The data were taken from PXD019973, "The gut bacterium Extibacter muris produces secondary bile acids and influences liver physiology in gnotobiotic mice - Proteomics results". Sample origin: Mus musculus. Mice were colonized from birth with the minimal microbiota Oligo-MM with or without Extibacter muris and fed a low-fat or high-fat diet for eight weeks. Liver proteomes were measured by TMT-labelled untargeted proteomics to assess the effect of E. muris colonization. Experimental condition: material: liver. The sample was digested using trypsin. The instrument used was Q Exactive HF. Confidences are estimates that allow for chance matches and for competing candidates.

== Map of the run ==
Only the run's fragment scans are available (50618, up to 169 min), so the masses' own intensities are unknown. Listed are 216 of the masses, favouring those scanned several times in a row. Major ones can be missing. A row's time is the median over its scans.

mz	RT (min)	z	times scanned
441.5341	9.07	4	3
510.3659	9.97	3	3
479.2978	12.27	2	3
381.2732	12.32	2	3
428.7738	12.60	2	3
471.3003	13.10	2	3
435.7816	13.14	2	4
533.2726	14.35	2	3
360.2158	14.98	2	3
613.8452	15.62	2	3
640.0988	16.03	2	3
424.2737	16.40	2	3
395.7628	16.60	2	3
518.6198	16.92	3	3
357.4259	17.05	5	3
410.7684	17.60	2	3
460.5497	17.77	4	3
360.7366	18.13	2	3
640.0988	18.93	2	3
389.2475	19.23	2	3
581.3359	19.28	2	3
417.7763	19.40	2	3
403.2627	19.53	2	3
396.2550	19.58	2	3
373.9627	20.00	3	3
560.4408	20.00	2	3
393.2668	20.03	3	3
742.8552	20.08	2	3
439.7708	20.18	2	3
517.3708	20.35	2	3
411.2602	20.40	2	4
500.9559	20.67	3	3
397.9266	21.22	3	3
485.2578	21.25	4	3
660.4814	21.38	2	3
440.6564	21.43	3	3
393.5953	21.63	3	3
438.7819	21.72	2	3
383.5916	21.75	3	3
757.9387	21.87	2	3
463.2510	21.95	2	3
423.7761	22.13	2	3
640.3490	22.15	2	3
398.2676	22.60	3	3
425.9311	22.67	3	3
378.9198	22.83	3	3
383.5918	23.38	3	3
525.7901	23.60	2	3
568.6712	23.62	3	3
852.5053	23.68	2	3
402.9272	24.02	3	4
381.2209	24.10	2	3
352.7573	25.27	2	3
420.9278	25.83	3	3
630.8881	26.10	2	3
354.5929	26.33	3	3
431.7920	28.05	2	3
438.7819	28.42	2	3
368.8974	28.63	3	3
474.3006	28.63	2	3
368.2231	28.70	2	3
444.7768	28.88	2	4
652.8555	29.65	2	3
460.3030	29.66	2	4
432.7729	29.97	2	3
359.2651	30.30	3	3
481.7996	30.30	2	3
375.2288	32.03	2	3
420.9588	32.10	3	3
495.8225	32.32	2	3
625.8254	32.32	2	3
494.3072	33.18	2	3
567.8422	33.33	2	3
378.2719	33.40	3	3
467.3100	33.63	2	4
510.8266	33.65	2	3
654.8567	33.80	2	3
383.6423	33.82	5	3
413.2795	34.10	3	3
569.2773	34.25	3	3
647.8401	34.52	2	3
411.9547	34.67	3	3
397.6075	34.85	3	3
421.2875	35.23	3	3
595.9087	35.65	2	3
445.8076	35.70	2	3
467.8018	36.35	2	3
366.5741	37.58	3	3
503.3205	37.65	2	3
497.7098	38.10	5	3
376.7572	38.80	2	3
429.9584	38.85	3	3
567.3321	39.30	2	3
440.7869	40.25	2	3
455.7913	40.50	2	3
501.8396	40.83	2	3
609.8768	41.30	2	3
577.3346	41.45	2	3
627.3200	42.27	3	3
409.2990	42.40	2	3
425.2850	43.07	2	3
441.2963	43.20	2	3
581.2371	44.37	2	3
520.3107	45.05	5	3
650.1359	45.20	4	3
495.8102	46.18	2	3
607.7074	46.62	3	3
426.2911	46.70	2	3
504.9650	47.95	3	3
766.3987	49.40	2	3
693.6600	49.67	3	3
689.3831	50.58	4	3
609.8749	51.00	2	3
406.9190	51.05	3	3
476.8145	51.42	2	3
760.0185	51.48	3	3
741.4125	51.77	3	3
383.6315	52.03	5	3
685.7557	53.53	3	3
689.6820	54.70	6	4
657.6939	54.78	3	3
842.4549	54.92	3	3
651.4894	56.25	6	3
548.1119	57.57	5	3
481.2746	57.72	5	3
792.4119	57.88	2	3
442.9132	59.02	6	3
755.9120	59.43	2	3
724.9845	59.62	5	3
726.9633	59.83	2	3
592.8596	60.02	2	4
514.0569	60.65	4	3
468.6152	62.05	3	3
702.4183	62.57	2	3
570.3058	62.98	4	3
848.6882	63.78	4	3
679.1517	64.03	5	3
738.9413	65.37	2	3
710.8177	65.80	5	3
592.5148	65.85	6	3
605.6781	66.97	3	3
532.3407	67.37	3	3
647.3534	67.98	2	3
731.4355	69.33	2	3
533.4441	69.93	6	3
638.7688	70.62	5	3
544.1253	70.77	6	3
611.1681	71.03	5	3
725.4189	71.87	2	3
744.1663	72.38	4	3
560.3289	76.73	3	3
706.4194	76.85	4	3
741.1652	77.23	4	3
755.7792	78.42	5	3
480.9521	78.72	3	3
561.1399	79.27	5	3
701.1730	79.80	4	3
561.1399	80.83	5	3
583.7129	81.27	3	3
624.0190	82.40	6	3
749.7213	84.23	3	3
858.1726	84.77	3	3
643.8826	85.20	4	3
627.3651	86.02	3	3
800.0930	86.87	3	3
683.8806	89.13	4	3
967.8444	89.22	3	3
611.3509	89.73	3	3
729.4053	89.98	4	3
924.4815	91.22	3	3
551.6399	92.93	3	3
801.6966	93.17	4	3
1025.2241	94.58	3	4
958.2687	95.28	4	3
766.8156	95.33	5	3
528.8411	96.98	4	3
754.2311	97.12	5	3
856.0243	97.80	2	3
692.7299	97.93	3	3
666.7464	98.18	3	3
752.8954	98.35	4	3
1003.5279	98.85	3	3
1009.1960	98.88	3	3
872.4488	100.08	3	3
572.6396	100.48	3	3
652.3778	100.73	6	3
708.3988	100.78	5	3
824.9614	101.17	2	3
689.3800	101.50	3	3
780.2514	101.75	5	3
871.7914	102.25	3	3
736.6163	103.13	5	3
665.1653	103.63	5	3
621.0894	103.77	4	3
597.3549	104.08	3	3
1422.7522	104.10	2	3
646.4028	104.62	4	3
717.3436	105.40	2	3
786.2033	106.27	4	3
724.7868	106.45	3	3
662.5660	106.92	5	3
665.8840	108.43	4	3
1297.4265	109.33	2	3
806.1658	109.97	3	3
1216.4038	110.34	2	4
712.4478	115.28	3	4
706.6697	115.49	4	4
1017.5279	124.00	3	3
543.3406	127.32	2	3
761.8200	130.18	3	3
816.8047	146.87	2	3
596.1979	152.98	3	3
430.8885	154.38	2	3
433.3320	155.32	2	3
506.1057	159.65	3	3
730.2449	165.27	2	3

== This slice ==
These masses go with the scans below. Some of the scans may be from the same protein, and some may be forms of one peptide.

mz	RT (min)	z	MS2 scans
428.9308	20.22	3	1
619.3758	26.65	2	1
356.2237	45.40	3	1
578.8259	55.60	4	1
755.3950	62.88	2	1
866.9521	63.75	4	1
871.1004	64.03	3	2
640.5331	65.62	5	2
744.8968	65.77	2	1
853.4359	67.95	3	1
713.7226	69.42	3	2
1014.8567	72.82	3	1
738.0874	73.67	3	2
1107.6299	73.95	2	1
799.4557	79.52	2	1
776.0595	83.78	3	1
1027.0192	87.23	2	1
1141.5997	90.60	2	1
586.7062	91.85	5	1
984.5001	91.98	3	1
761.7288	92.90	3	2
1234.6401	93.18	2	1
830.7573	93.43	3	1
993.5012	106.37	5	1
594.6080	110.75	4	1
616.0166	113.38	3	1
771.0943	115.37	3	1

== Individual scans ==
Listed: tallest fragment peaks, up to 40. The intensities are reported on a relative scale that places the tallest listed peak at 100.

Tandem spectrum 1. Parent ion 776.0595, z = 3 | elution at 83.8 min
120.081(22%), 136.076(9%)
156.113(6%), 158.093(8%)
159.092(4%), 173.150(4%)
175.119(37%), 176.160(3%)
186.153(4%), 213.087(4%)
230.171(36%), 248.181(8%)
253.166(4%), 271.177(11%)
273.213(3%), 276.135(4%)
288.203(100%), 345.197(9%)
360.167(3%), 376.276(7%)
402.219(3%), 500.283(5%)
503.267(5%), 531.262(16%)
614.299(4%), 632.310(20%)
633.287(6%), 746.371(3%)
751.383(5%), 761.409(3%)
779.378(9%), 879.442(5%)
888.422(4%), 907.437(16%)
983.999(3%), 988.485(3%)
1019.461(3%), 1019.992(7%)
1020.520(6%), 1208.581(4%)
Call: (tmt)-DGETFQLMGLYGREPDLR - 0.99
Source protein: a variant or close relative of Major urinary protein 11 (Mup11, P04938)
Annotated peaks:
m/z 288.203: y2
m/z 175.119: y1
m/z 230.171: whole tag
m/z 120.081: immonium F
m/z 632.310: b4
m/z 531.262: b3
m/z 907.437: b6
m/z 271.177: y2-17
m/z 779.378: b5
m/z 345.197: b1
m/z 136.076: immonium Y
m/z 158.093: y1-17
m/z 1019.992: b16^2
m/z 1020.520: b7
m/z 500.283: y4
m/z 751.383: a5
m/z 879.442: a6
m/z 614.299: b4-18
m/z 276.135: int(FQ)
m/z 1208.581: b9
m/z 213.087: int(PD)
m/z 402.219: b2
m/z 988.485: y8-17

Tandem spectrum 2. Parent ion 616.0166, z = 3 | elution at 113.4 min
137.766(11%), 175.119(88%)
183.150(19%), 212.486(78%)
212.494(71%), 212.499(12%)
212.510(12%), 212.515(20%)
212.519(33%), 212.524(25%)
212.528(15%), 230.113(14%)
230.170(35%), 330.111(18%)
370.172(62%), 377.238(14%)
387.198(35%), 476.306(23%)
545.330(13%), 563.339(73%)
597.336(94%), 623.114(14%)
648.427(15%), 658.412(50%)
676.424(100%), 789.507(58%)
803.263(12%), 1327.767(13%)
Call: (tmt)-FVSILMESIPLPDR - 0.99
Source protein: Purine nucleoside phosphorylase (Pnp, P23492)
Annotated peaks:
m/z 676.424: b4
m/z 597.336: y5
m/z 175.119: y1
m/z 563.339: b3
m/z 370.172: y3-17
m/z 789.507: b5
m/z 658.412: b4-18
m/z 387.198: y3
m/z 230.170: whole tag
m/z 476.306: b2
m/z 648.427: a4
m/z 377.238: b1
m/z 545.330: b3-18

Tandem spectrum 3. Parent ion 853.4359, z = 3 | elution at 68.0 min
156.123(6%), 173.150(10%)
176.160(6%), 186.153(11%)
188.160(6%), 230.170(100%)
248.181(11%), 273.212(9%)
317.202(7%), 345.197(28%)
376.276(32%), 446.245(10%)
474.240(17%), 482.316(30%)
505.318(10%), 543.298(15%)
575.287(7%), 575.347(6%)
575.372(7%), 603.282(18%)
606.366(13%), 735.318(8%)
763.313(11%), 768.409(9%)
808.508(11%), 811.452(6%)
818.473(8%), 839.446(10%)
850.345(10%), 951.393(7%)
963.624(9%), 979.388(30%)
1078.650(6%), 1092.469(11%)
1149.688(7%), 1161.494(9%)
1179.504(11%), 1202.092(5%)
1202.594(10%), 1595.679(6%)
Call: (tmt)-DEEC(cam)SELSMVADK(tmt)TEK(tmt) - 0.99
Source protein: Major urinary protein 11 (Mup11, P04938) (or a close relative)
Annotated peaks:
m/z 230.170: whole tag
m/z 376.276: y1
m/z 482.316: y4^2
m/z 979.388: b6
m/z 345.197: b1
m/z 603.282: b3
m/z 474.240: b2
m/z 606.366: y3
m/z 763.313: b4
m/z 1092.469: b7
m/z 1179.504: b8
m/z 850.345: b5
m/z 446.245: a2
m/z 505.318: y2
m/z 963.624: y4
m/z 1161.494: b8-18
m/z 735.318: a4
m/z 1149.688: y6
m/z 951.393: a6
m/z 575.287: a3
m/z 317.202: a1
m/z 1595.679: b12
m/z 575.347: y6^2
m/z 1078.650: y5

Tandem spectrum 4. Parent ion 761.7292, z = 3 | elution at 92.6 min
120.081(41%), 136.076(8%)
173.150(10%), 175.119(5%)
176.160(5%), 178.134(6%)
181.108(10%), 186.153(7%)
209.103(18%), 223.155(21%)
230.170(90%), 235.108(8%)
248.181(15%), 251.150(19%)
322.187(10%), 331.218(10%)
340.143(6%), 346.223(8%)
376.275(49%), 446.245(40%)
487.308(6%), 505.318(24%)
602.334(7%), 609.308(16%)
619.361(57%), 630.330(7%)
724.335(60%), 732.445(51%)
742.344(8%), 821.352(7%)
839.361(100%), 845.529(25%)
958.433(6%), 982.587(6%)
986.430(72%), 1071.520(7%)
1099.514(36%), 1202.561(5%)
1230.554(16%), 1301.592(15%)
Call: (tmt)-TDYDN(deam)FLMAHLINEK(tmt) - 0.99
Source protein: Major urinary protein 11 (Mup11, P04938) (or a close relative)
Annotated peaks:
m/z 839.361: b5
m/z 230.170: whole tag
m/z 986.430: b6
m/z 724.335: b4
m/z 619.361: y3
m/z 732.445: y4
m/z 376.275: y1
m/z 120.081: immonium F
m/z 446.245: b2
m/z 1099.514: b7
m/z 845.529: y5
m/z 505.318: y2
m/z 223.155: int(HL-28)
m/z 251.150: int(HL)
m/z 209.103: int(AH)
m/z 609.308: b3
m/z 1230.554: b8
m/z 1301.592: b9
m/z 181.108: int(AH-28)
m/z 322.187: int(AHL)
m/z 331.218: b1
m/z 136.076: immonium Y
m/z 1071.520: a7
m/z 602.334: y3-17
m/z 821.352: b5-18
m/z 487.308: y2-18
m/z 340.143: int(MAH)
m/z 982.587: y6
m/z 958.433: a6
m/z 1202.561: a8

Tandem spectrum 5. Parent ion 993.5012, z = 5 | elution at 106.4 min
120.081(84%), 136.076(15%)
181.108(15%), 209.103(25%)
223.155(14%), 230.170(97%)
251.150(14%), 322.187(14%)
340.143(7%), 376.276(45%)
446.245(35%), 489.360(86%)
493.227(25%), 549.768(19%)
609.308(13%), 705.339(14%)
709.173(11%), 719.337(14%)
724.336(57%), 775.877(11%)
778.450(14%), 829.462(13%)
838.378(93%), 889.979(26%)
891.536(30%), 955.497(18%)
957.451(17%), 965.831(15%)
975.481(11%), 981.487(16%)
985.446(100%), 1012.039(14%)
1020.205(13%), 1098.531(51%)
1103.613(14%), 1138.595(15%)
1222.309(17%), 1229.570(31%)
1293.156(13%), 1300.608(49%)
Compared with scan 4, the neutral mass is about 2680.30 Da heavier. Recurring here: that scan's b2, b3, b4 and y1.
Call: (tmt)-TDYDNFLMAHLINEK(tmt)DGETFQLMGLYGREPDLSSDIK(tmt) - 0.90
Source protein: Major urinary protein 11 (Mup11, P04938) (or a close relative)
Annotated peaks:
m/z 985.446: b6
m/z 230.170: whole tag
m/z 838.378: b5
m/z 489.360: y2
m/z 120.081: immonium F
m/z 724.336: b4
m/z 1098.531: b7
m/z 1300.608: b9
m/z 376.276: y1
m/z 446.245: b2
m/z 1229.570: b8
m/z 891.536: y6
m/z 889.979: y14^2
m/z 209.103: int(AH)
m/z 955.497: y15^2
m/z 957.451: a6
m/z 136.076: immonium Y
m/z 1138.595: y26^3
m/z 181.108: int(AH-28)
m/z 778.450: y5
m/z 223.155: int(HL-28)
m/z 1012.039: y16^2
m/z 1103.613: y8
m/z 719.337: b10^2
m/z 322.187: int(AHL)
m/z 251.150: int(HL)
m/z 1293.156: y21^2
m/z 609.308: b3
m/z 775.877: b11^2
m/z 340.143: int(MAH)

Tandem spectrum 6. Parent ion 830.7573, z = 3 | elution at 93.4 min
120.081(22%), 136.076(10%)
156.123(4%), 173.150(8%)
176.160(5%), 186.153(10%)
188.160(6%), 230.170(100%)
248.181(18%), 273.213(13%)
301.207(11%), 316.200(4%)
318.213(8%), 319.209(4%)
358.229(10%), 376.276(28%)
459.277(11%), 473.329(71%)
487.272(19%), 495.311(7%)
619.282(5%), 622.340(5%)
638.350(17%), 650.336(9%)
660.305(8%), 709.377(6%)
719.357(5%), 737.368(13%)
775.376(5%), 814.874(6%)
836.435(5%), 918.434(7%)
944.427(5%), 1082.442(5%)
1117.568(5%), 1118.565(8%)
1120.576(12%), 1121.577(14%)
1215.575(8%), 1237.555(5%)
Call: (tmt)-AGEYSVTYDGFNTFTIPK(tmt) with a sodium ion in place of a proton (+21.982 Da); the site is not settled - 0.90
Source protein: Major urinary protein 11 (Mup11, P04938) (or a close relative)
Annotated peaks:
m/z 230.170: whole tag
m/z 473.329: y2
m/z 376.276: y1
m/z 120.081: immonium F
m/z 487.272: b3
m/z 737.368: b5
m/z 273.213: a1
m/z 301.207: b1
m/z 459.277: a3
m/z 136.076: immonium Y
m/z 358.229: b2
m/z 650.336: b4
m/z 709.377: a5
m/z 622.340: a4
m/z 1237.555: b9
m/z 836.435: b6
m/z 719.357: b5-18

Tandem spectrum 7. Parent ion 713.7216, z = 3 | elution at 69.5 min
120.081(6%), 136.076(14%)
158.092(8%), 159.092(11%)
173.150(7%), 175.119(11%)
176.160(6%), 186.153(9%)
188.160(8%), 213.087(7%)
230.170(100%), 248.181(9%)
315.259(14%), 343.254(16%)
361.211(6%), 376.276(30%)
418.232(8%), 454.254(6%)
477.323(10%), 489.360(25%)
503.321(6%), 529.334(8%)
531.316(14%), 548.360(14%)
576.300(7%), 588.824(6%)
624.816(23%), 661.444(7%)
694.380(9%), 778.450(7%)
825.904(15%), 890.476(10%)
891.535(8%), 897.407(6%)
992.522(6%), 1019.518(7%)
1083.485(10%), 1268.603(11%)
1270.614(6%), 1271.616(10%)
Against scan 5, this peptide measures about 2824.33 Da lighter. Shared peaks include that scan's y1, y2, y5 and y6.
Call: (tmt)-MGLYGREPDLSSDIK(tmt) - 0.99
Source protein: Major urinary protein 11 (Mup11, P04938) (or a close relative)
Annotated peaks:
m/z 230.170: whole tag
m/z 376.276: y1
m/z 489.360: y2
m/z 624.816: b9^2
m/z 825.904: b13^2
m/z 531.316: b3
m/z 136.076: immonium Y
m/z 890.476: b6-17
m/z 694.380: b4
m/z 418.232: b2
m/z 891.535: y6
m/z 778.450: y5
m/z 1019.518: b7-17
m/z 454.254: b6^2
m/z 503.321: a3
m/z 361.211: b1

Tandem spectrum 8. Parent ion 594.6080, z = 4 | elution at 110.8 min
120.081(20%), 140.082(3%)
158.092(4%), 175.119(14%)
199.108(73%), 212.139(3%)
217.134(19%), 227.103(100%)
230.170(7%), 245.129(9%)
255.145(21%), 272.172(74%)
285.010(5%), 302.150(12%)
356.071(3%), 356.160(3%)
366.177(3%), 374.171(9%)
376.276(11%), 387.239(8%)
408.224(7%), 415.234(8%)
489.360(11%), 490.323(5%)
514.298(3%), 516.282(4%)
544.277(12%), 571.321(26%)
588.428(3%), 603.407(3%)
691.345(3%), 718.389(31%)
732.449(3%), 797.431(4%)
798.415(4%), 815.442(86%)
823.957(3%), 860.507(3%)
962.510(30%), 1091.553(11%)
Call: (tmt)-LFLEQIHVLENSLVLK(tmt) with a sodium ion in place of a proton (+21.982 Da); the site is not settled - 0.40
Source protein: Major urinary protein 11 (Mup11, P04938) (or a close relative), if the peptide is right
Annotated peaks:
m/z 120.081: immonium F
m/z 489.360: y2
m/z 376.276: y1
m/z 230.170: whole tag
m/z 490.323: b2
m/z 732.449: b4
m/z 860.507: b5
m/z 603.407: b3
m/z 588.428: y3

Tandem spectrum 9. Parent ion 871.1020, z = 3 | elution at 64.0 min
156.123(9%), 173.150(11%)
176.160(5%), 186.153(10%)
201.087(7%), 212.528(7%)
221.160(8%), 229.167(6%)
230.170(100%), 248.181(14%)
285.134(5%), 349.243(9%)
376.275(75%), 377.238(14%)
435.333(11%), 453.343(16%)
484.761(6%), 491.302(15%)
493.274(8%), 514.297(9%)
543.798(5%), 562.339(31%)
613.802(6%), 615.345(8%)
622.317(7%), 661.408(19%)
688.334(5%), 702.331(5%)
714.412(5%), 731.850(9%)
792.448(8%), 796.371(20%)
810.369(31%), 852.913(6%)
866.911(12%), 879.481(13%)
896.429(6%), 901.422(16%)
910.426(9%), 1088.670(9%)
Call: (tmt)-FHTVRDEEC(cam)SELSMVADK(tmt) - 0.99
Source protein: Major urinary protein 11 (Mup11, P04938) (or a close relative)
Annotated peaks:
m/z 230.170: whole tag
m/z 376.275: y1
m/z 810.369: b11^2
m/z 562.339: y3
m/z 661.408: y4
m/z 901.422: b13-18^2
m/z 491.302: y2
m/z 377.238: b1
m/z 879.481: y6
m/z 866.911: b12^2
m/z 514.297: b2
m/z 910.426: b13^2
m/z 349.243: a1
m/z 493.274: b6^2
m/z 792.448: y5
m/z 615.345: b3
m/z 622.317: b8^2
m/z 484.761: b6-17^2
m/z 613.802: b8-17^2
m/z 714.412: b4
m/z 702.331: b9^2

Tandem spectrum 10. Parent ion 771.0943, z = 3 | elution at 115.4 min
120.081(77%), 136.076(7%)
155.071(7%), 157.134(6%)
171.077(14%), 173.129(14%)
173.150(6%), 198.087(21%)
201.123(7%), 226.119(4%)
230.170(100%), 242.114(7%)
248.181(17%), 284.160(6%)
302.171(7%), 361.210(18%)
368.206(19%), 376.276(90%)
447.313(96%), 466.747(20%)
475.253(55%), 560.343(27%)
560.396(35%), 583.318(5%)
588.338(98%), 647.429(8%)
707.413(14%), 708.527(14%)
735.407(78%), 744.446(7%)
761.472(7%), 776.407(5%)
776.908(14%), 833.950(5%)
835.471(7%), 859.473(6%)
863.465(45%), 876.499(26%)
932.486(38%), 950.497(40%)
Call: (tmt)-MNLFQSITSALDNSLAK(tmt) - 0.99
Source protein: 2-oxoisovalerate dehydrogenase subunit beta, mitochondrial (Bckdhb, Q6P3A8)
Annotated peaks:
m/z 230.170: whole tag
m/z 588.338: b3
m/z 447.313: y2
m/z 376.276: y1
m/z 735.407: b4
m/z 120.081: immonium F
m/z 475.253: b2
m/z 863.465: b5
m/z 950.497: b6
m/z 932.486: b6-18
m/z 560.396: y3
m/z 560.343: a3
m/z 876.499: y6
m/z 361.210: b1
m/z 707.413: a4
m/z 173.129: int(SI-28)
m/z 647.429: y4
m/z 744.446: y5-17
m/z 761.472: y5
m/z 835.471: a5
m/z 201.123: int(SI)
m/z 302.171: int(SIT)
m/z 284.160: int(SIT-18)
m/z 859.473: y6-17

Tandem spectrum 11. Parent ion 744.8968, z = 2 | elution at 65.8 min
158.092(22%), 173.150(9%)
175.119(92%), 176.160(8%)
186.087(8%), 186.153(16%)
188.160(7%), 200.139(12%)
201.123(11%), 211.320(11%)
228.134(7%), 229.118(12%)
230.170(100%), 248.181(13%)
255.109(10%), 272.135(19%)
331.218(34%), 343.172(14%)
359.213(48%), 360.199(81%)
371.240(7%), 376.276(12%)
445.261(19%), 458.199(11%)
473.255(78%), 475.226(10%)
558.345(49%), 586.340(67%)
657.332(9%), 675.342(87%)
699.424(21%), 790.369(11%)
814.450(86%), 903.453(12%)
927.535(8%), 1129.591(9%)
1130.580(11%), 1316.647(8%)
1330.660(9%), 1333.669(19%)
Call: (tmt)-ENIIDLSN(deam)ANR - 0.99
Source protein: Major urinary protein 11 (Mup11, P04938) (or a close relative)
Annotated peaks:
m/z 230.170: whole tag
m/z 175.119: y1
m/z 675.342: y6
m/z 814.450: b5
m/z 360.199: y3
m/z 473.255: b2
m/z 586.340: b3
m/z 558.345: a3
m/z 359.213: b1
m/z 331.218: a1
m/z 158.092: y1-17
m/z 699.424: b4
m/z 445.261: a2
m/z 272.135: y2-17
m/z 343.172: y3-17
m/z 229.118: int(ID)
m/z 903.453: y8
m/z 200.139: int(NI-28)
m/z 458.199: y4-17
m/z 790.369: y7
m/z 201.123: int(LS)
m/z 1130.580: y10
m/z 475.226: y4
m/z 657.332: y6-18
m/z 1129.591: b8
m/z 186.087: int(AN)
m/z 927.535: b6
m/z 228.134: int(NI)

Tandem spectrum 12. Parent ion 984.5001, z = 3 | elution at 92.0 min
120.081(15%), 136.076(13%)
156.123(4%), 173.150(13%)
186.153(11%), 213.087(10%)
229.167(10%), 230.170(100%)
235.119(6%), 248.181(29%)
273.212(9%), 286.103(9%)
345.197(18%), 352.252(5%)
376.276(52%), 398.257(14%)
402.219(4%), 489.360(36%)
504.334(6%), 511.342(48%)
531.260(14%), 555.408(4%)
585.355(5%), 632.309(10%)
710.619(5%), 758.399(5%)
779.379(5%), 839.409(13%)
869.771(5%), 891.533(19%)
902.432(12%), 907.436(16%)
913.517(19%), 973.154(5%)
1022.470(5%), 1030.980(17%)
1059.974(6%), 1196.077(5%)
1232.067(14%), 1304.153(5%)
Call: (tmt)-DGETFQLMGLYGREPDLSSDIK(tmt) with a sodium ion in place of a proton (+21.982 Da) (unlocalised) - 0.40
Source protein: Major urinary protein 11 (Mup11, P04938) (or a close relative), if the peptide is right
Annotated peaks:
m/z 230.170: whole tag
m/z 376.276: y1
m/z 489.360: y2
m/z 891.533: y6
m/z 345.197: b1
m/z 1030.980: b16^2
m/z 907.436: b6
m/z 120.081: immonium F
m/z 1232.067: b20^2
m/z 531.260: b3
m/z 136.076: immonium Y
m/z 632.309: b4
m/z 213.087: int(PD)
m/z 869.771: y21^3
m/z 1022.470: b16-17^2
m/z 779.379: b5
m/z 1304.153: y21^2
m/z 402.219: b2

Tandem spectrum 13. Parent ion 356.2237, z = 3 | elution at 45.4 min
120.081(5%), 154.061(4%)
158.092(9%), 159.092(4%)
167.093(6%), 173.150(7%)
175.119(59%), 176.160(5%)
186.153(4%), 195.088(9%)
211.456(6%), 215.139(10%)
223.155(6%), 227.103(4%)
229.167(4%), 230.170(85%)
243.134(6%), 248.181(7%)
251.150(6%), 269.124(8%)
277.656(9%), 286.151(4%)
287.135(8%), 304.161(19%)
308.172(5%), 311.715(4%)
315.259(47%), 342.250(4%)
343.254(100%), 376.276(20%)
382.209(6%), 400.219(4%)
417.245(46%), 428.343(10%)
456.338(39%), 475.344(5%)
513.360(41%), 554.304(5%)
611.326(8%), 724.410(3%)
Call: (tmt)-LLGHLER - 0.98
Source protein: IgG receptor FcRn large subunit p51 (Fcgrt, Q61559) (or a close relative)
Annotated peaks:
m/z 343.254: b1
m/z 230.170: whole tag
m/z 175.119: y1
m/z 315.259: a1
m/z 417.245: y3
m/z 513.360: b3
m/z 456.338: b2
m/z 304.161: y2
m/z 215.139: int(LE-28)
m/z 428.343: a2
m/z 195.088: int(GH)
m/z 158.092: y1-17
m/z 277.656: y4^2
m/z 611.326: y5
m/z 287.135: y2-17
m/z 167.093: int(GH-28)
m/z 223.155: int(HL-28)
m/z 251.150: int(HL)
m/z 243.134: int(LE)
m/z 554.304: y4
m/z 308.172: int(LGH)
m/z 286.151: y2-18
m/z 400.219: y3-17
m/z 724.410: y6

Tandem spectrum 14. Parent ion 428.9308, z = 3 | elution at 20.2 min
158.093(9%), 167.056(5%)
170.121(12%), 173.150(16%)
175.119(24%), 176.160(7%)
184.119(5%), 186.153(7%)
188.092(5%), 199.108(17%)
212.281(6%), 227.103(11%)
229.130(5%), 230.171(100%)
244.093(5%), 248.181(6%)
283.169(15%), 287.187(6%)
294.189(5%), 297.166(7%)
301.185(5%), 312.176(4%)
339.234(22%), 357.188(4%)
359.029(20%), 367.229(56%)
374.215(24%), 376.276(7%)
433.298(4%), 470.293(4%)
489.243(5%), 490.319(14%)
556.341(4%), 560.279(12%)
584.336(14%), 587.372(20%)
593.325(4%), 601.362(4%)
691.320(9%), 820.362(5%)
Call: (tmt)-RTNPPGGK(tmt) - 0.99
Source protein: Jupiter microtubule associated homolog 2 (Jpt2, Q6PGH2)
Annotated peaks:
m/z 230.171: whole tag
m/z 587.372: y4
m/z 584.336: b3-17
m/z 490.319: y3
m/z 376.276: y1
m/z 301.185: b3^2
m/z 294.189: y4^2
m/z 601.362: b3
m/z 433.298: y2
m/z 470.293: b2-17
Probable co-eluting peptide: (tmt)-HPEMADQAR (3+), giving y1 175.119, y3 374.215, y4 489.243, y5 560.279, b3 593.325, y6 691.320, y7 820.362

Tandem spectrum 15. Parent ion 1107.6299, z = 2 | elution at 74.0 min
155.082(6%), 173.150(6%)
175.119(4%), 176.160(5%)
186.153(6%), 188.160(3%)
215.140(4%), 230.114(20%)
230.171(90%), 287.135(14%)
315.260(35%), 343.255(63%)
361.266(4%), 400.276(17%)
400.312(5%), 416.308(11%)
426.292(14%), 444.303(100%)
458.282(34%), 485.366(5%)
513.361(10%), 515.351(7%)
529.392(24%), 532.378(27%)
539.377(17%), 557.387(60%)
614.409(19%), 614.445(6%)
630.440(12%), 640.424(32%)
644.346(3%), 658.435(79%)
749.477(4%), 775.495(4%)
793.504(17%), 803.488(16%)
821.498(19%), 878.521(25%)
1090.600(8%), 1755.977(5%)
Call: (tmt)-IN(deam)GEWHTIILASDK(tmt)R with an M+2 precursor - 0.35
Source protein: Major urinary protein 11 (Mup11, P04938) (or a close relative), if the peptide is right
Annotated peaks:
m/z 230.171: whole tag
m/z 343.255: b1
m/z 315.260: a1
m/z 458.282: b2
m/z 532.378: y2
m/z 515.351: y2-17
m/z 175.119: y1
m/z 644.346: b4

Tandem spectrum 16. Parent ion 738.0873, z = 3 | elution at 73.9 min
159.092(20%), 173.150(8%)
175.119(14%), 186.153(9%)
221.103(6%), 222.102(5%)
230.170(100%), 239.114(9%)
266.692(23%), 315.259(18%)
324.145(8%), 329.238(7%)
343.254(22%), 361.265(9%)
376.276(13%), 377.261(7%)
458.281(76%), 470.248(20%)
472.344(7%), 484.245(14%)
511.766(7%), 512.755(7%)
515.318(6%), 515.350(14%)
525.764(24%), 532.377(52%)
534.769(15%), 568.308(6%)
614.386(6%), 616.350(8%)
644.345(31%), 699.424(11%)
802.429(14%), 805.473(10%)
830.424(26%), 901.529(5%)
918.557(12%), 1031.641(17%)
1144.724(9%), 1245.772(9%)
Call: (tmt)-IN(deam)GEWHTIILASDK(tmt)R - 0.99
Source protein: Major urinary protein 11 (Mup11, P04938) (or a close relative)
Annotated peaks:
m/z 230.170: whole tag
m/z 458.281: b2
m/z 532.377: y2
m/z 644.345: b4
m/z 830.424: b5
m/z 525.764: b7-18^2
m/z 266.692: y2^2
m/z 343.254: b1
m/z 159.092: immonium W
m/z 315.259: a1
m/z 1031.641: y7
m/z 534.769: b7^2
m/z 484.245: b6^2
m/z 175.119: y1
m/z 802.429: a5
m/z 515.350: y2-17
m/z 918.557: y6
m/z 805.473: y5
m/z 1144.724: y8
m/z 1245.772: y9
m/z 239.114: int(HT)
m/z 616.350: a4
m/z 324.145: int(WH)
m/z 614.386: y9-18^2
m/z 221.103: int(HT-18)
m/z 901.529: y6-17

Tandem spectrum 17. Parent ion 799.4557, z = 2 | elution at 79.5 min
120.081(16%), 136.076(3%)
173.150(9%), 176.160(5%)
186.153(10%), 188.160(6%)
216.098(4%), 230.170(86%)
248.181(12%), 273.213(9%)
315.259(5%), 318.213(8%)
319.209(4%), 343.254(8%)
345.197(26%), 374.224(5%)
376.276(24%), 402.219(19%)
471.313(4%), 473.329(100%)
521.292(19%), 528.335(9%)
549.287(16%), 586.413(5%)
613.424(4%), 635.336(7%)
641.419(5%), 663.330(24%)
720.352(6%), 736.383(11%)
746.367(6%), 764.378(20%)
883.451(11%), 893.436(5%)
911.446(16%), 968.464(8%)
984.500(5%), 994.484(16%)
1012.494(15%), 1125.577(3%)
Against scan 6, the neutral mass is about 892.35 Da lighter. Recurring here: scan 6's y1 and y2. Shifted by that mass: scan 6's b9 to 345.197 (b1 here).
Call: (tmt)-DGFNTFTIPK(tmt) - 0.99
Source protein: Major urinary protein 11 (Mup11, P04938) (or a close relative)
Annotated peaks:
m/z 473.329: y2
m/z 230.170: whole tag
m/z 345.197: b1
m/z 663.330: b4
m/z 376.276: y1
m/z 764.378: b5
m/z 402.219: b2
m/z 521.292: a3
m/z 994.484: b7-18
m/z 911.446: b6
m/z 120.081: immonium F
m/z 549.287: b3
m/z 1012.494: b7
m/z 883.451: a6
m/z 736.383: a5
m/z 635.336: a4
m/z 746.367: b5-18
m/z 374.224: a2
m/z 984.500: a7
m/z 586.413: y3
m/z 893.436: b6-18
m/z 216.098: int(NT)
m/z 1125.577: b8

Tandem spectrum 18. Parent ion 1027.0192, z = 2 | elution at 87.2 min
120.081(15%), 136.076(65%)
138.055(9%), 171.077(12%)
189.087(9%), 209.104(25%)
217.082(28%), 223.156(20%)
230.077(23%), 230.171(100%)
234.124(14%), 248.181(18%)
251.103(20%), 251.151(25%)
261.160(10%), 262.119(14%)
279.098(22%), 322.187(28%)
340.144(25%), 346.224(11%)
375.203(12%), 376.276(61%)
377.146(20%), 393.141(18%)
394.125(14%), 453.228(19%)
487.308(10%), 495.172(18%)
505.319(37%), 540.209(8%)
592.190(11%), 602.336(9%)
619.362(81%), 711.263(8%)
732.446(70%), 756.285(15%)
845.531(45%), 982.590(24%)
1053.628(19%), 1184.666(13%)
Against scan 4, this peptide measures about 230.14 Da lighter. The peaks in common include that scan's y1, y2, y3, y4, y5 and y6. Moved by the same mass: that scan's b6 to 756.285.
Call: TDYDNFLMAHLINEK(tmt) - 0.99
Source protein: Major urinary protein 11 (Mup11, P04938) (or a close relative)
Annotated peaks:
m/z 230.171: whole tag
m/z 619.362: y3
m/z 732.446: y4
m/z 136.076: immonium Y
m/z 376.276: y1
m/z 845.531: y5
m/z 505.319: y2
m/z 217.082: b2
m/z 322.187: int(AHL)
m/z 209.104: int(AH)
m/z 251.151: int(HL)
m/z 340.144: int(MAH)
m/z 982.590: y6
m/z 230.077: int(DN)
m/z 279.098: int(DY)
m/z 251.103: int(DY-28)
m/z 223.156: int(HL-28)
m/z 377.146: int(DNF)
m/z 453.228: int(LMAH)
m/z 1053.628: y7
m/z 393.141: int(YDN)
m/z 495.172: b4
m/z 756.285: b6
m/z 120.081: immonium F
m/z 262.119: int(NF)
m/z 234.124: int(NF-28)
m/z 394.125: int(DYD)
m/z 1184.666: y8
m/z 375.203: int(NFL)
m/z 592.190: b5-17
m/z 261.160: int(FL)
m/z 487.308: y2-18
m/z 602.336: y3-17
m/z 189.087: a2
m/z 540.209: int(YDNF)

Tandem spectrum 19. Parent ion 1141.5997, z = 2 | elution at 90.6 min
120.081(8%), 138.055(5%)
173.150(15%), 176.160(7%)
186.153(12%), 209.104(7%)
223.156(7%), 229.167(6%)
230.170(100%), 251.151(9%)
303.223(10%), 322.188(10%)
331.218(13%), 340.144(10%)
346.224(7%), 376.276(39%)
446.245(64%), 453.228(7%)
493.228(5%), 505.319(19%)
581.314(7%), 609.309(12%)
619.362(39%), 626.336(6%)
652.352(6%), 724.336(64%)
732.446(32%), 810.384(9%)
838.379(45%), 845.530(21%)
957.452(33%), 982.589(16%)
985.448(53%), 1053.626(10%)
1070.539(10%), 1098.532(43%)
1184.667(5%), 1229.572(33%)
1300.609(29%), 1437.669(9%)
Compared with scan 18, the neutral mass is about 229.16 Da heavier. The peaks in common include that scan's y1, y2, y3, y4, y5, y6, y7 and y8. Moved by the same mass: that scan's b2 to 446.245, b4 to 724.336, b6 to 985.448.
Call: (tmt)-TDYDNFLMAHLINEK(tmt) - 0.99
Source protein: Major urinary protein 11 (Mup11, P04938) (or a close relative)
Annotated peaks:
m/z 230.170: whole tag
m/z 724.336: b4
m/z 446.245: b2
m/z 985.448: b6
m/z 838.379: b5
m/z 1098.532: b7
m/z 376.276: y1
m/z 619.362: y3
m/z 1229.572: b8
m/z 957.452: a6
m/z 732.446: y4
m/z 1300.609: b9
m/z 845.530: y5
m/z 505.319: y2
m/z 982.589: y6
m/z 331.218: b1
m/z 609.309: b3
m/z 1053.626: y7
m/z 303.223: a1
m/z 322.188: int(AHL)
m/z 340.144: int(MAH)
m/z 1070.539: a7
m/z 251.151: int(HL)
m/z 1437.669: b10
m/z 810.384: a5
m/z 120.081: immonium F
m/z 209.104: int(AH)
m/z 453.228: int(LMAH)
m/z 223.156: int(HL-28)
m/z 581.314: a3
m/z 1184.667: y8

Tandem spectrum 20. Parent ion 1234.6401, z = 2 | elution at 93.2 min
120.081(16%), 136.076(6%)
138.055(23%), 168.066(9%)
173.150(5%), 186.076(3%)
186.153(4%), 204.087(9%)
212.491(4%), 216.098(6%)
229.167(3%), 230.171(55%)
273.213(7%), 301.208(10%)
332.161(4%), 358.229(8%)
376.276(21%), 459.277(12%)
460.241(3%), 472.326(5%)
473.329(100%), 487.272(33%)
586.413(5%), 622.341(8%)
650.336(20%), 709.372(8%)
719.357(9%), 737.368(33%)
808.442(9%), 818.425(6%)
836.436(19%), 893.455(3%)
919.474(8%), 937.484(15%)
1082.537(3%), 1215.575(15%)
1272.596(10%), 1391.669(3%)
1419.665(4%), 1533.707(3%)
Against scan 6, the neutral mass is about 21.98 Da lighter. Shared peaks include that scan's b1, b2, b3, b4, b5, b6, y1 and y2. Shifted by that mass: scan 6's b9 to 1215.575.
Call: (tmt)-AGEYSVTYDGFNTFTIPK(tmt) - 0.99
Source protein: Major urinary protein 11 (Mup11, P04938) (or a close relative)
Annotated peaks:
m/z 473.329: y2
m/z 230.171: whole tag
m/z 487.272: b3
m/z 737.368: b5
m/z 376.276: y1
m/z 650.336: b4
m/z 836.436: b6
m/z 120.081: immonium F
m/z 1215.575: b9
m/z 937.484: b7
m/z 459.277: a3
m/z 1272.596: b10
m/z 301.208: b1
m/z 808.442: a6
m/z 719.357: b5-18
m/z 919.474: b7-18
m/z 622.341: a4
m/z 709.372: a5
m/z 358.229: b2
m/z 273.213: a1
m/z 216.098: int(NT)
m/z 136.076: immonium Y
m/z 818.425: b6-18
m/z 586.413: y3
m/z 1419.665: b11
m/z 1533.707: b12
m/z 1082.537: b8-18
m/z 1391.669: a11

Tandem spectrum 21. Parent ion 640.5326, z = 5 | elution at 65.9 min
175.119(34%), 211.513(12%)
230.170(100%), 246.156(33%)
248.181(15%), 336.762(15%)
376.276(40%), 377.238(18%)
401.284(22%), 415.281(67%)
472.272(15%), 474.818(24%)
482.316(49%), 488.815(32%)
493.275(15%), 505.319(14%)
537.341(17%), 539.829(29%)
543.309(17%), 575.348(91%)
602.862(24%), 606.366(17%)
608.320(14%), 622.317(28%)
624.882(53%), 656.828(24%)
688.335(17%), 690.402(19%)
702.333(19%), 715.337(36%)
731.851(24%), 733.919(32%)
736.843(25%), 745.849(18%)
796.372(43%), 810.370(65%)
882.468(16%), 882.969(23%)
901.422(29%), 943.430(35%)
Against scan 9, the neutral mass is about 587.34 Da heavier. The peaks in common include that scan's b1, b6^2, b8^2, b9^2, b11^2 and y1.
Call: (tmt)-FHTVRDEEC(cam)SELSMVADK(tmt)TEK(tmt) - 0.99
Source protein: Major urinary protein 11 (Mup11, P04938) (or a close relative)
Annotated peaks:
m/z 230.170: whole tag
m/z 575.348: y6^2
m/z 810.370: b11^2
m/z 624.882: y7^2
m/z 482.316: y4^2
m/z 376.276: y1
m/z 733.919: y9^2
m/z 901.422: b13-18^2
m/z 539.829: y5^2
m/z 622.317: b8^2
m/z 736.843: b10-18^2
m/z 690.402: y8^2
m/z 702.333: b9^2
m/z 745.849: b10^2
m/z 377.238: b1
m/z 606.366: y3
m/z 493.275: b6^2
m/z 505.319: y2

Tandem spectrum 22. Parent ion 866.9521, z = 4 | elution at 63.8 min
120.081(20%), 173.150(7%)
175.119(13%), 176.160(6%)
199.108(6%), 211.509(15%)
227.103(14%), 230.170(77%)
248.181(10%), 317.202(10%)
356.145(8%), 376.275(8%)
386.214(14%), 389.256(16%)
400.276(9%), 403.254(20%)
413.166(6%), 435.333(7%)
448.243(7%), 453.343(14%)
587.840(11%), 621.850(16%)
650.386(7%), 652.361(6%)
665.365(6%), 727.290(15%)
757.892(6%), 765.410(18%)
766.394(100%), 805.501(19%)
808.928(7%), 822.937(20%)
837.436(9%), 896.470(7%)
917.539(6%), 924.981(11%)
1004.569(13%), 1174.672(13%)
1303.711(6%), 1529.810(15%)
Call: (tmt)-SMK(tmt)PPGGESSDLFGSPEEGISSSK(tmt)PNR - 0.99
Source protein: Jupiter microtubule associated homolog 2 (Jpt2, Q6PGH2)
Annotated peaks:
m/z 766.394: b11^2
m/z 230.170: whole tag
m/z 120.081: immonium F
m/z 403.254: b3^2
m/z 822.937: b12^2
m/z 805.501: b3
m/z 765.410: y12^2
m/z 621.850: b8^2
m/z 1529.810: y12
m/z 227.103: int(PE)
m/z 386.214: y3
m/z 175.119: y1
m/z 1174.672: y9
m/z 1004.569: y7
m/z 587.840: y9^2
m/z 924.981: b14^2
m/z 317.202: b1
m/z 837.436: y14^2
m/z 356.145: int(PEE)
m/z 896.470: b13^2
m/z 448.243: b2
m/z 808.928: y13^2
m/z 413.166: int(PEEG)
m/z 665.365: b9^2
m/z 652.361: y10^2
m/z 917.539: y6
m/z 199.108: int(PE-28)
m/z 1303.711: y10

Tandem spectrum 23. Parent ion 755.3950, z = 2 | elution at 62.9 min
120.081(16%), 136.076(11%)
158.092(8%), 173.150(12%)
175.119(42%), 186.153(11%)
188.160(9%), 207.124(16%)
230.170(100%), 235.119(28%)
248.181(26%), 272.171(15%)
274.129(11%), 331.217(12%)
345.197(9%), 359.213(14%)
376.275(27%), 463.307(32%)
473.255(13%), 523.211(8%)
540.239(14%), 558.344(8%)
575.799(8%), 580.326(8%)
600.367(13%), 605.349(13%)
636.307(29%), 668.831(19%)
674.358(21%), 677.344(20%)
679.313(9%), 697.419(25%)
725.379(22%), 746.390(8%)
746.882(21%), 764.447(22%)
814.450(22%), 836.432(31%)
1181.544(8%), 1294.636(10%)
Call: (tmt)-ENIIDLSNANR with a sodium ion in place of a proton (+21.982 Da) (unlocalised) - 0.40
Source protein: Major urinary protein 11 (Mup11, P04938) (or a close relative), if the peptide is right
Annotated peaks:
m/z 230.170: whole tag
m/z 175.119: y1
m/z 836.432: b5
m/z 674.358: y6
m/z 746.882: prec-17^2
m/z 359.213: b1
m/z 473.255: b2
m/z 331.217: a1
m/z 158.092: y1-17
m/z 558.344: a3
m/z 746.390: prec-18^2

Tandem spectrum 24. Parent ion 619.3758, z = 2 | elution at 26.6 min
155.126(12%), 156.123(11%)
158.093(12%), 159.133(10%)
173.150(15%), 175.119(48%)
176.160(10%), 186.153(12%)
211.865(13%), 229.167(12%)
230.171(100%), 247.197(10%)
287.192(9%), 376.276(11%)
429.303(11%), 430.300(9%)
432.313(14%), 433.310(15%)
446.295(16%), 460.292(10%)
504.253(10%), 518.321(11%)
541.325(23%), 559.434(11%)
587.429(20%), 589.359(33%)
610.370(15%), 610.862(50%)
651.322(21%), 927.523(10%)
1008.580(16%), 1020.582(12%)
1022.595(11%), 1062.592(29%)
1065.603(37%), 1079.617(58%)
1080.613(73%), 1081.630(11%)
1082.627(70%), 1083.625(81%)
Call: (tmt)-K(tmt)FGQGSR - 0.99
Source protein: Small ribosomal subunit protein uS14 (Rps29, P62274)
Annotated peaks:
m/z 230.171: whole tag
m/z 610.862: prec-17^2
m/z 175.119: y1
m/z 651.322: y6
m/z 587.429: b1
m/z 610.370: prec-18^2
m/z 158.093: y1-17
m/z 559.434: a1
m/z 504.253: y5
m/z 460.292: b4^2

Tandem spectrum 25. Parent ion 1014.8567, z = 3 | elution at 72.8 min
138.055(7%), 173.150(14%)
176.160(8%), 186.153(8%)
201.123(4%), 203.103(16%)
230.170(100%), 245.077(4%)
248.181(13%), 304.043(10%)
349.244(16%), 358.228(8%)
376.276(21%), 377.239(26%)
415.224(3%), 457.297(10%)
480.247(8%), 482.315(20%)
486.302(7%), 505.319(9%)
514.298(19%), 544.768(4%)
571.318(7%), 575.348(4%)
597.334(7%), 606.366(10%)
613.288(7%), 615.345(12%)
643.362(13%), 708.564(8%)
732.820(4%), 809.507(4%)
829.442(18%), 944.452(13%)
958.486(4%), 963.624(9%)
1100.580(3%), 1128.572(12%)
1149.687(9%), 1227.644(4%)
Relative to scan 3, this peptide measures about 484.26 Da heavier. Shared peaks include scan 3's y1, y2, y3, y4, y4^2, y6 and y6^2. Moved by the same mass: scan 3's b1 to 829.442 (b5 here), b2 to 958.486 (b6 here).
Call: (tmt)-FHTVDEEC(cam)SELSMVADK(tmt)TEK(tmt) - 0.90
Source protein: a variant or close relative of Major urinary protein 11 (Mup11, P04938)
Annotated peaks:
m/z 230.170: whole tag
m/z 377.239: b1
m/z 376.276: y1
m/z 482.315: y4^2
m/z 514.298: b2
m/z 829.442: b5
m/z 349.244: a1
m/z 615.345: b3
m/z 606.366: y3
m/z 963.624: y4
m/z 1149.687: y6
m/z 505.319: y2
m/z 486.302: a2
m/z 597.334: b3-18
m/z 575.348: y6^2
m/z 958.486: b6
m/z 415.224: b5^2

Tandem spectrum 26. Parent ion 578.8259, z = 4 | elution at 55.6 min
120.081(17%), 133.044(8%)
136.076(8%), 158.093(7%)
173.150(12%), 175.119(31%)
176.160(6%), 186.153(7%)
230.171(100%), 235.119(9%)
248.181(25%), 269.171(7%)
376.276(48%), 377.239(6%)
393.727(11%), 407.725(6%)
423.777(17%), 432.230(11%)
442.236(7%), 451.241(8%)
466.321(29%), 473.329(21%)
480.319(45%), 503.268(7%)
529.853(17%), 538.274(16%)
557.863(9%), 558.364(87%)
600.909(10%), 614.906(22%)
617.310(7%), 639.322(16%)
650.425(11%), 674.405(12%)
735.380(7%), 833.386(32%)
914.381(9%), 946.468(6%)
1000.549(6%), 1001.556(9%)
Call: (tmt)-K(tmt)TTGLVGLAVC(cam)DTPHER - 0.99
Source protein: NADH dehydrogenase [ubiquinone] 1 alpha subcomplex subunit 5 (Ndufa5, Q9CPP6)
Annotated peaks:
m/z 230.171: whole tag
m/z 558.364: b7^2
m/z 480.319: b5^2
m/z 175.119: y1
m/z 614.906: b8^2
m/z 529.853: b6^2
m/z 423.777: b4^2
m/z 639.322: y5
m/z 538.274: y4
m/z 650.425: b9^2
m/z 914.381: y7
m/z 133.044: immonium C(cam)
m/z 158.093: y1-17

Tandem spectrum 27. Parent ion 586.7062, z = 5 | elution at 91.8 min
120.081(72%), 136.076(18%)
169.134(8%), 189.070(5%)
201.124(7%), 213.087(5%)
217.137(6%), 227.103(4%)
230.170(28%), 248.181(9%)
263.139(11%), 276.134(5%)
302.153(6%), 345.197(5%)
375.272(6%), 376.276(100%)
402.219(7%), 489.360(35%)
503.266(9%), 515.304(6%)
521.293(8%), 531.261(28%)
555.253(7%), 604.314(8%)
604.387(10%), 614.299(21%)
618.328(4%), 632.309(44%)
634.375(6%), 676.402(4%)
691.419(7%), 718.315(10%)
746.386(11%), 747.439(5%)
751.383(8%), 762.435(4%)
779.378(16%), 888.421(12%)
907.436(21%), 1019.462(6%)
Call: (tmt)-DGETFQLMGLYGREPDLSSDIK(tmt) - 0.90
Source protein: Major urinary protein 11 (Mup11, P04938) (or a close relative)
Annotated peaks:
m/z 376.276: y1
m/z 120.081: immonium F
m/z 632.309: b4
m/z 489.360: y2
m/z 230.170: whole tag
m/z 531.261: b3
m/z 614.299: b4-18
m/z 907.436: b6
m/z 136.076: immonium Y
m/z 779.378: b5
m/z 604.387: y3
m/z 503.266: a3
m/z 604.314: a4
m/z 751.383: a5
m/z 402.219: b2
m/z 201.124: int(LS)
m/z 691.419: y4
m/z 302.153: int(LMG)
m/z 276.134: int(FQ)
m/z 345.197: b1
m/z 213.087: int(PD)
m/z 189.070: int(MG)
m/z 227.103: int(EP)

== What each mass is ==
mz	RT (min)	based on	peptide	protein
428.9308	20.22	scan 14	(tmt)-RTNPPGGK(tmt)	Jpt2
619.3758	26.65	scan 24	(tmt)-K(tmt)FGQGSR	Rps29
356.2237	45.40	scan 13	(tmt)-LLGHLER	Fcgrt (or a close relative)
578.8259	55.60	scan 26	(tmt)-K(tmt)TTGLVGLAVC(cam)DTPHER	Ndufa5
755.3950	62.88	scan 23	(tmt)-ENIIDLSNANR plus a sodium ion in place of a proton (+21.982 Da), site not determined (only a guess)	Mup11 (or a close relative), if the peptide is right
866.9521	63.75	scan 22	(tmt)-SMK(tmt)PPGGESSDLFGSPEEGISSSK(tmt)PNR	Jpt2
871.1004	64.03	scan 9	(tmt)-FHTVRDEEC(cam)SELSMVADK(tmt)	Mup11 (or a close relative)
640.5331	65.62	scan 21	(tmt)-FHTVRDEEC(cam)SELSMVADK(tmt)TEK(tmt)	Mup11 (or a close relative)
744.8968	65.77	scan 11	(tmt)-ENIIDLSN(deam)ANR	Mup11 (or a close relative)
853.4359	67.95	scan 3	(tmt)-DEEC(cam)SELSMVADK(tmt)TEK(tmt)	Mup11 (or a close relative)
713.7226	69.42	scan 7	(tmt)-MGLYGREPDLSSDIK(tmt)	Mup11 (or a close relative)
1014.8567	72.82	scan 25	(tmt)-FHTVDEEC(cam)SELSMVADK(tmt)TEK(tmt)	a variant or close relative of Mup11
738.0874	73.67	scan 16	(tmt)-IN(deam)GEWHTIILASDK(tmt)R	Mup11 (or a close relative)
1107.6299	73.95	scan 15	(tmt)-IN(deam)GEWHTIILASDK(tmt)R with an M+2 precursor (only a guess)	Mup11 (or a close relative), if the peptide is right
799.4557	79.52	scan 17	(tmt)-DGFNTFTIPK(tmt)	Mup11 (or a close relative)
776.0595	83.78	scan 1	(tmt)-DGETFQLMGLYGREPDLR	a variant or close relative of Mup11
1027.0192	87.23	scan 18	TDYDNFLMAHLINEK(tmt)	Mup11 (or a close relative)
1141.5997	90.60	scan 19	(tmt)-TDYDNFLMAHLINEK(tmt)	Mup11 (or a close relative)
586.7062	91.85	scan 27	(tmt)-DGETFQLMGLYGREPDLSSDIK(tmt)	Mup11 (or a close relative)
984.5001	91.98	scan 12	(tmt)-DGETFQLMGLYGREPDLSSDIK(tmt) and a sodium ion in place of a proton (+21.982 Da), position not fixed by the fragments (only a guess)	Mup11 (or a close relative), if the peptide is right
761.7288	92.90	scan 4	(tmt)-TDYDN(deam)FLMAHLINEK(tmt)	Mup11 (or a close relative)
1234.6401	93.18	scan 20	(tmt)-AGEYSVTYDGFNTFTIPK(tmt)	Mup11 (or a close relative)
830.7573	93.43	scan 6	(tmt)-AGEYSVTYDGFNTFTIPK(tmt) with a sodium ion in place of a proton (+21.982 Da) (unlocalised)	Mup11 (or a close relative)
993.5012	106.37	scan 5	(tmt)-TDYDNFLMAHLINEK(tmt)DGETFQLMGLYGREPDLSSDIK(tmt)	Mup11 (or a close relative)
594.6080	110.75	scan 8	(tmt)-LFLEQIHVLENSLVLK(tmt) + a sodium ion in place of a proton (+21.982 Da) (site open) (only a guess)	Mup11 (or a close relative), if the peptide is right
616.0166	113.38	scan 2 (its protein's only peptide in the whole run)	(tmt)-FVSILMESIPLPDR	Pnp (rests on one peptide)
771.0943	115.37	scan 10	(tmt)-MNLFQSITSALDNSLAK(tmt)	Bckdhb

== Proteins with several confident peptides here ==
- Scans 1, 3, 4, 5, 6, 7, 9, 11, 16, 17, 18, 19, 20, 21, 25 and 27: 13 peptides of Major urinary protein 11 (Mup11, P04938) or of its close relatives. Scans 8, 12, 15 and 23 may belong here too.
- Scans 14 and 22: 2 peptides of Jupiter microtubule associated homolog 2 (Jpt2, Q6PGH2). These scans cover residues 16-42 and 60-67 of its 190 residues.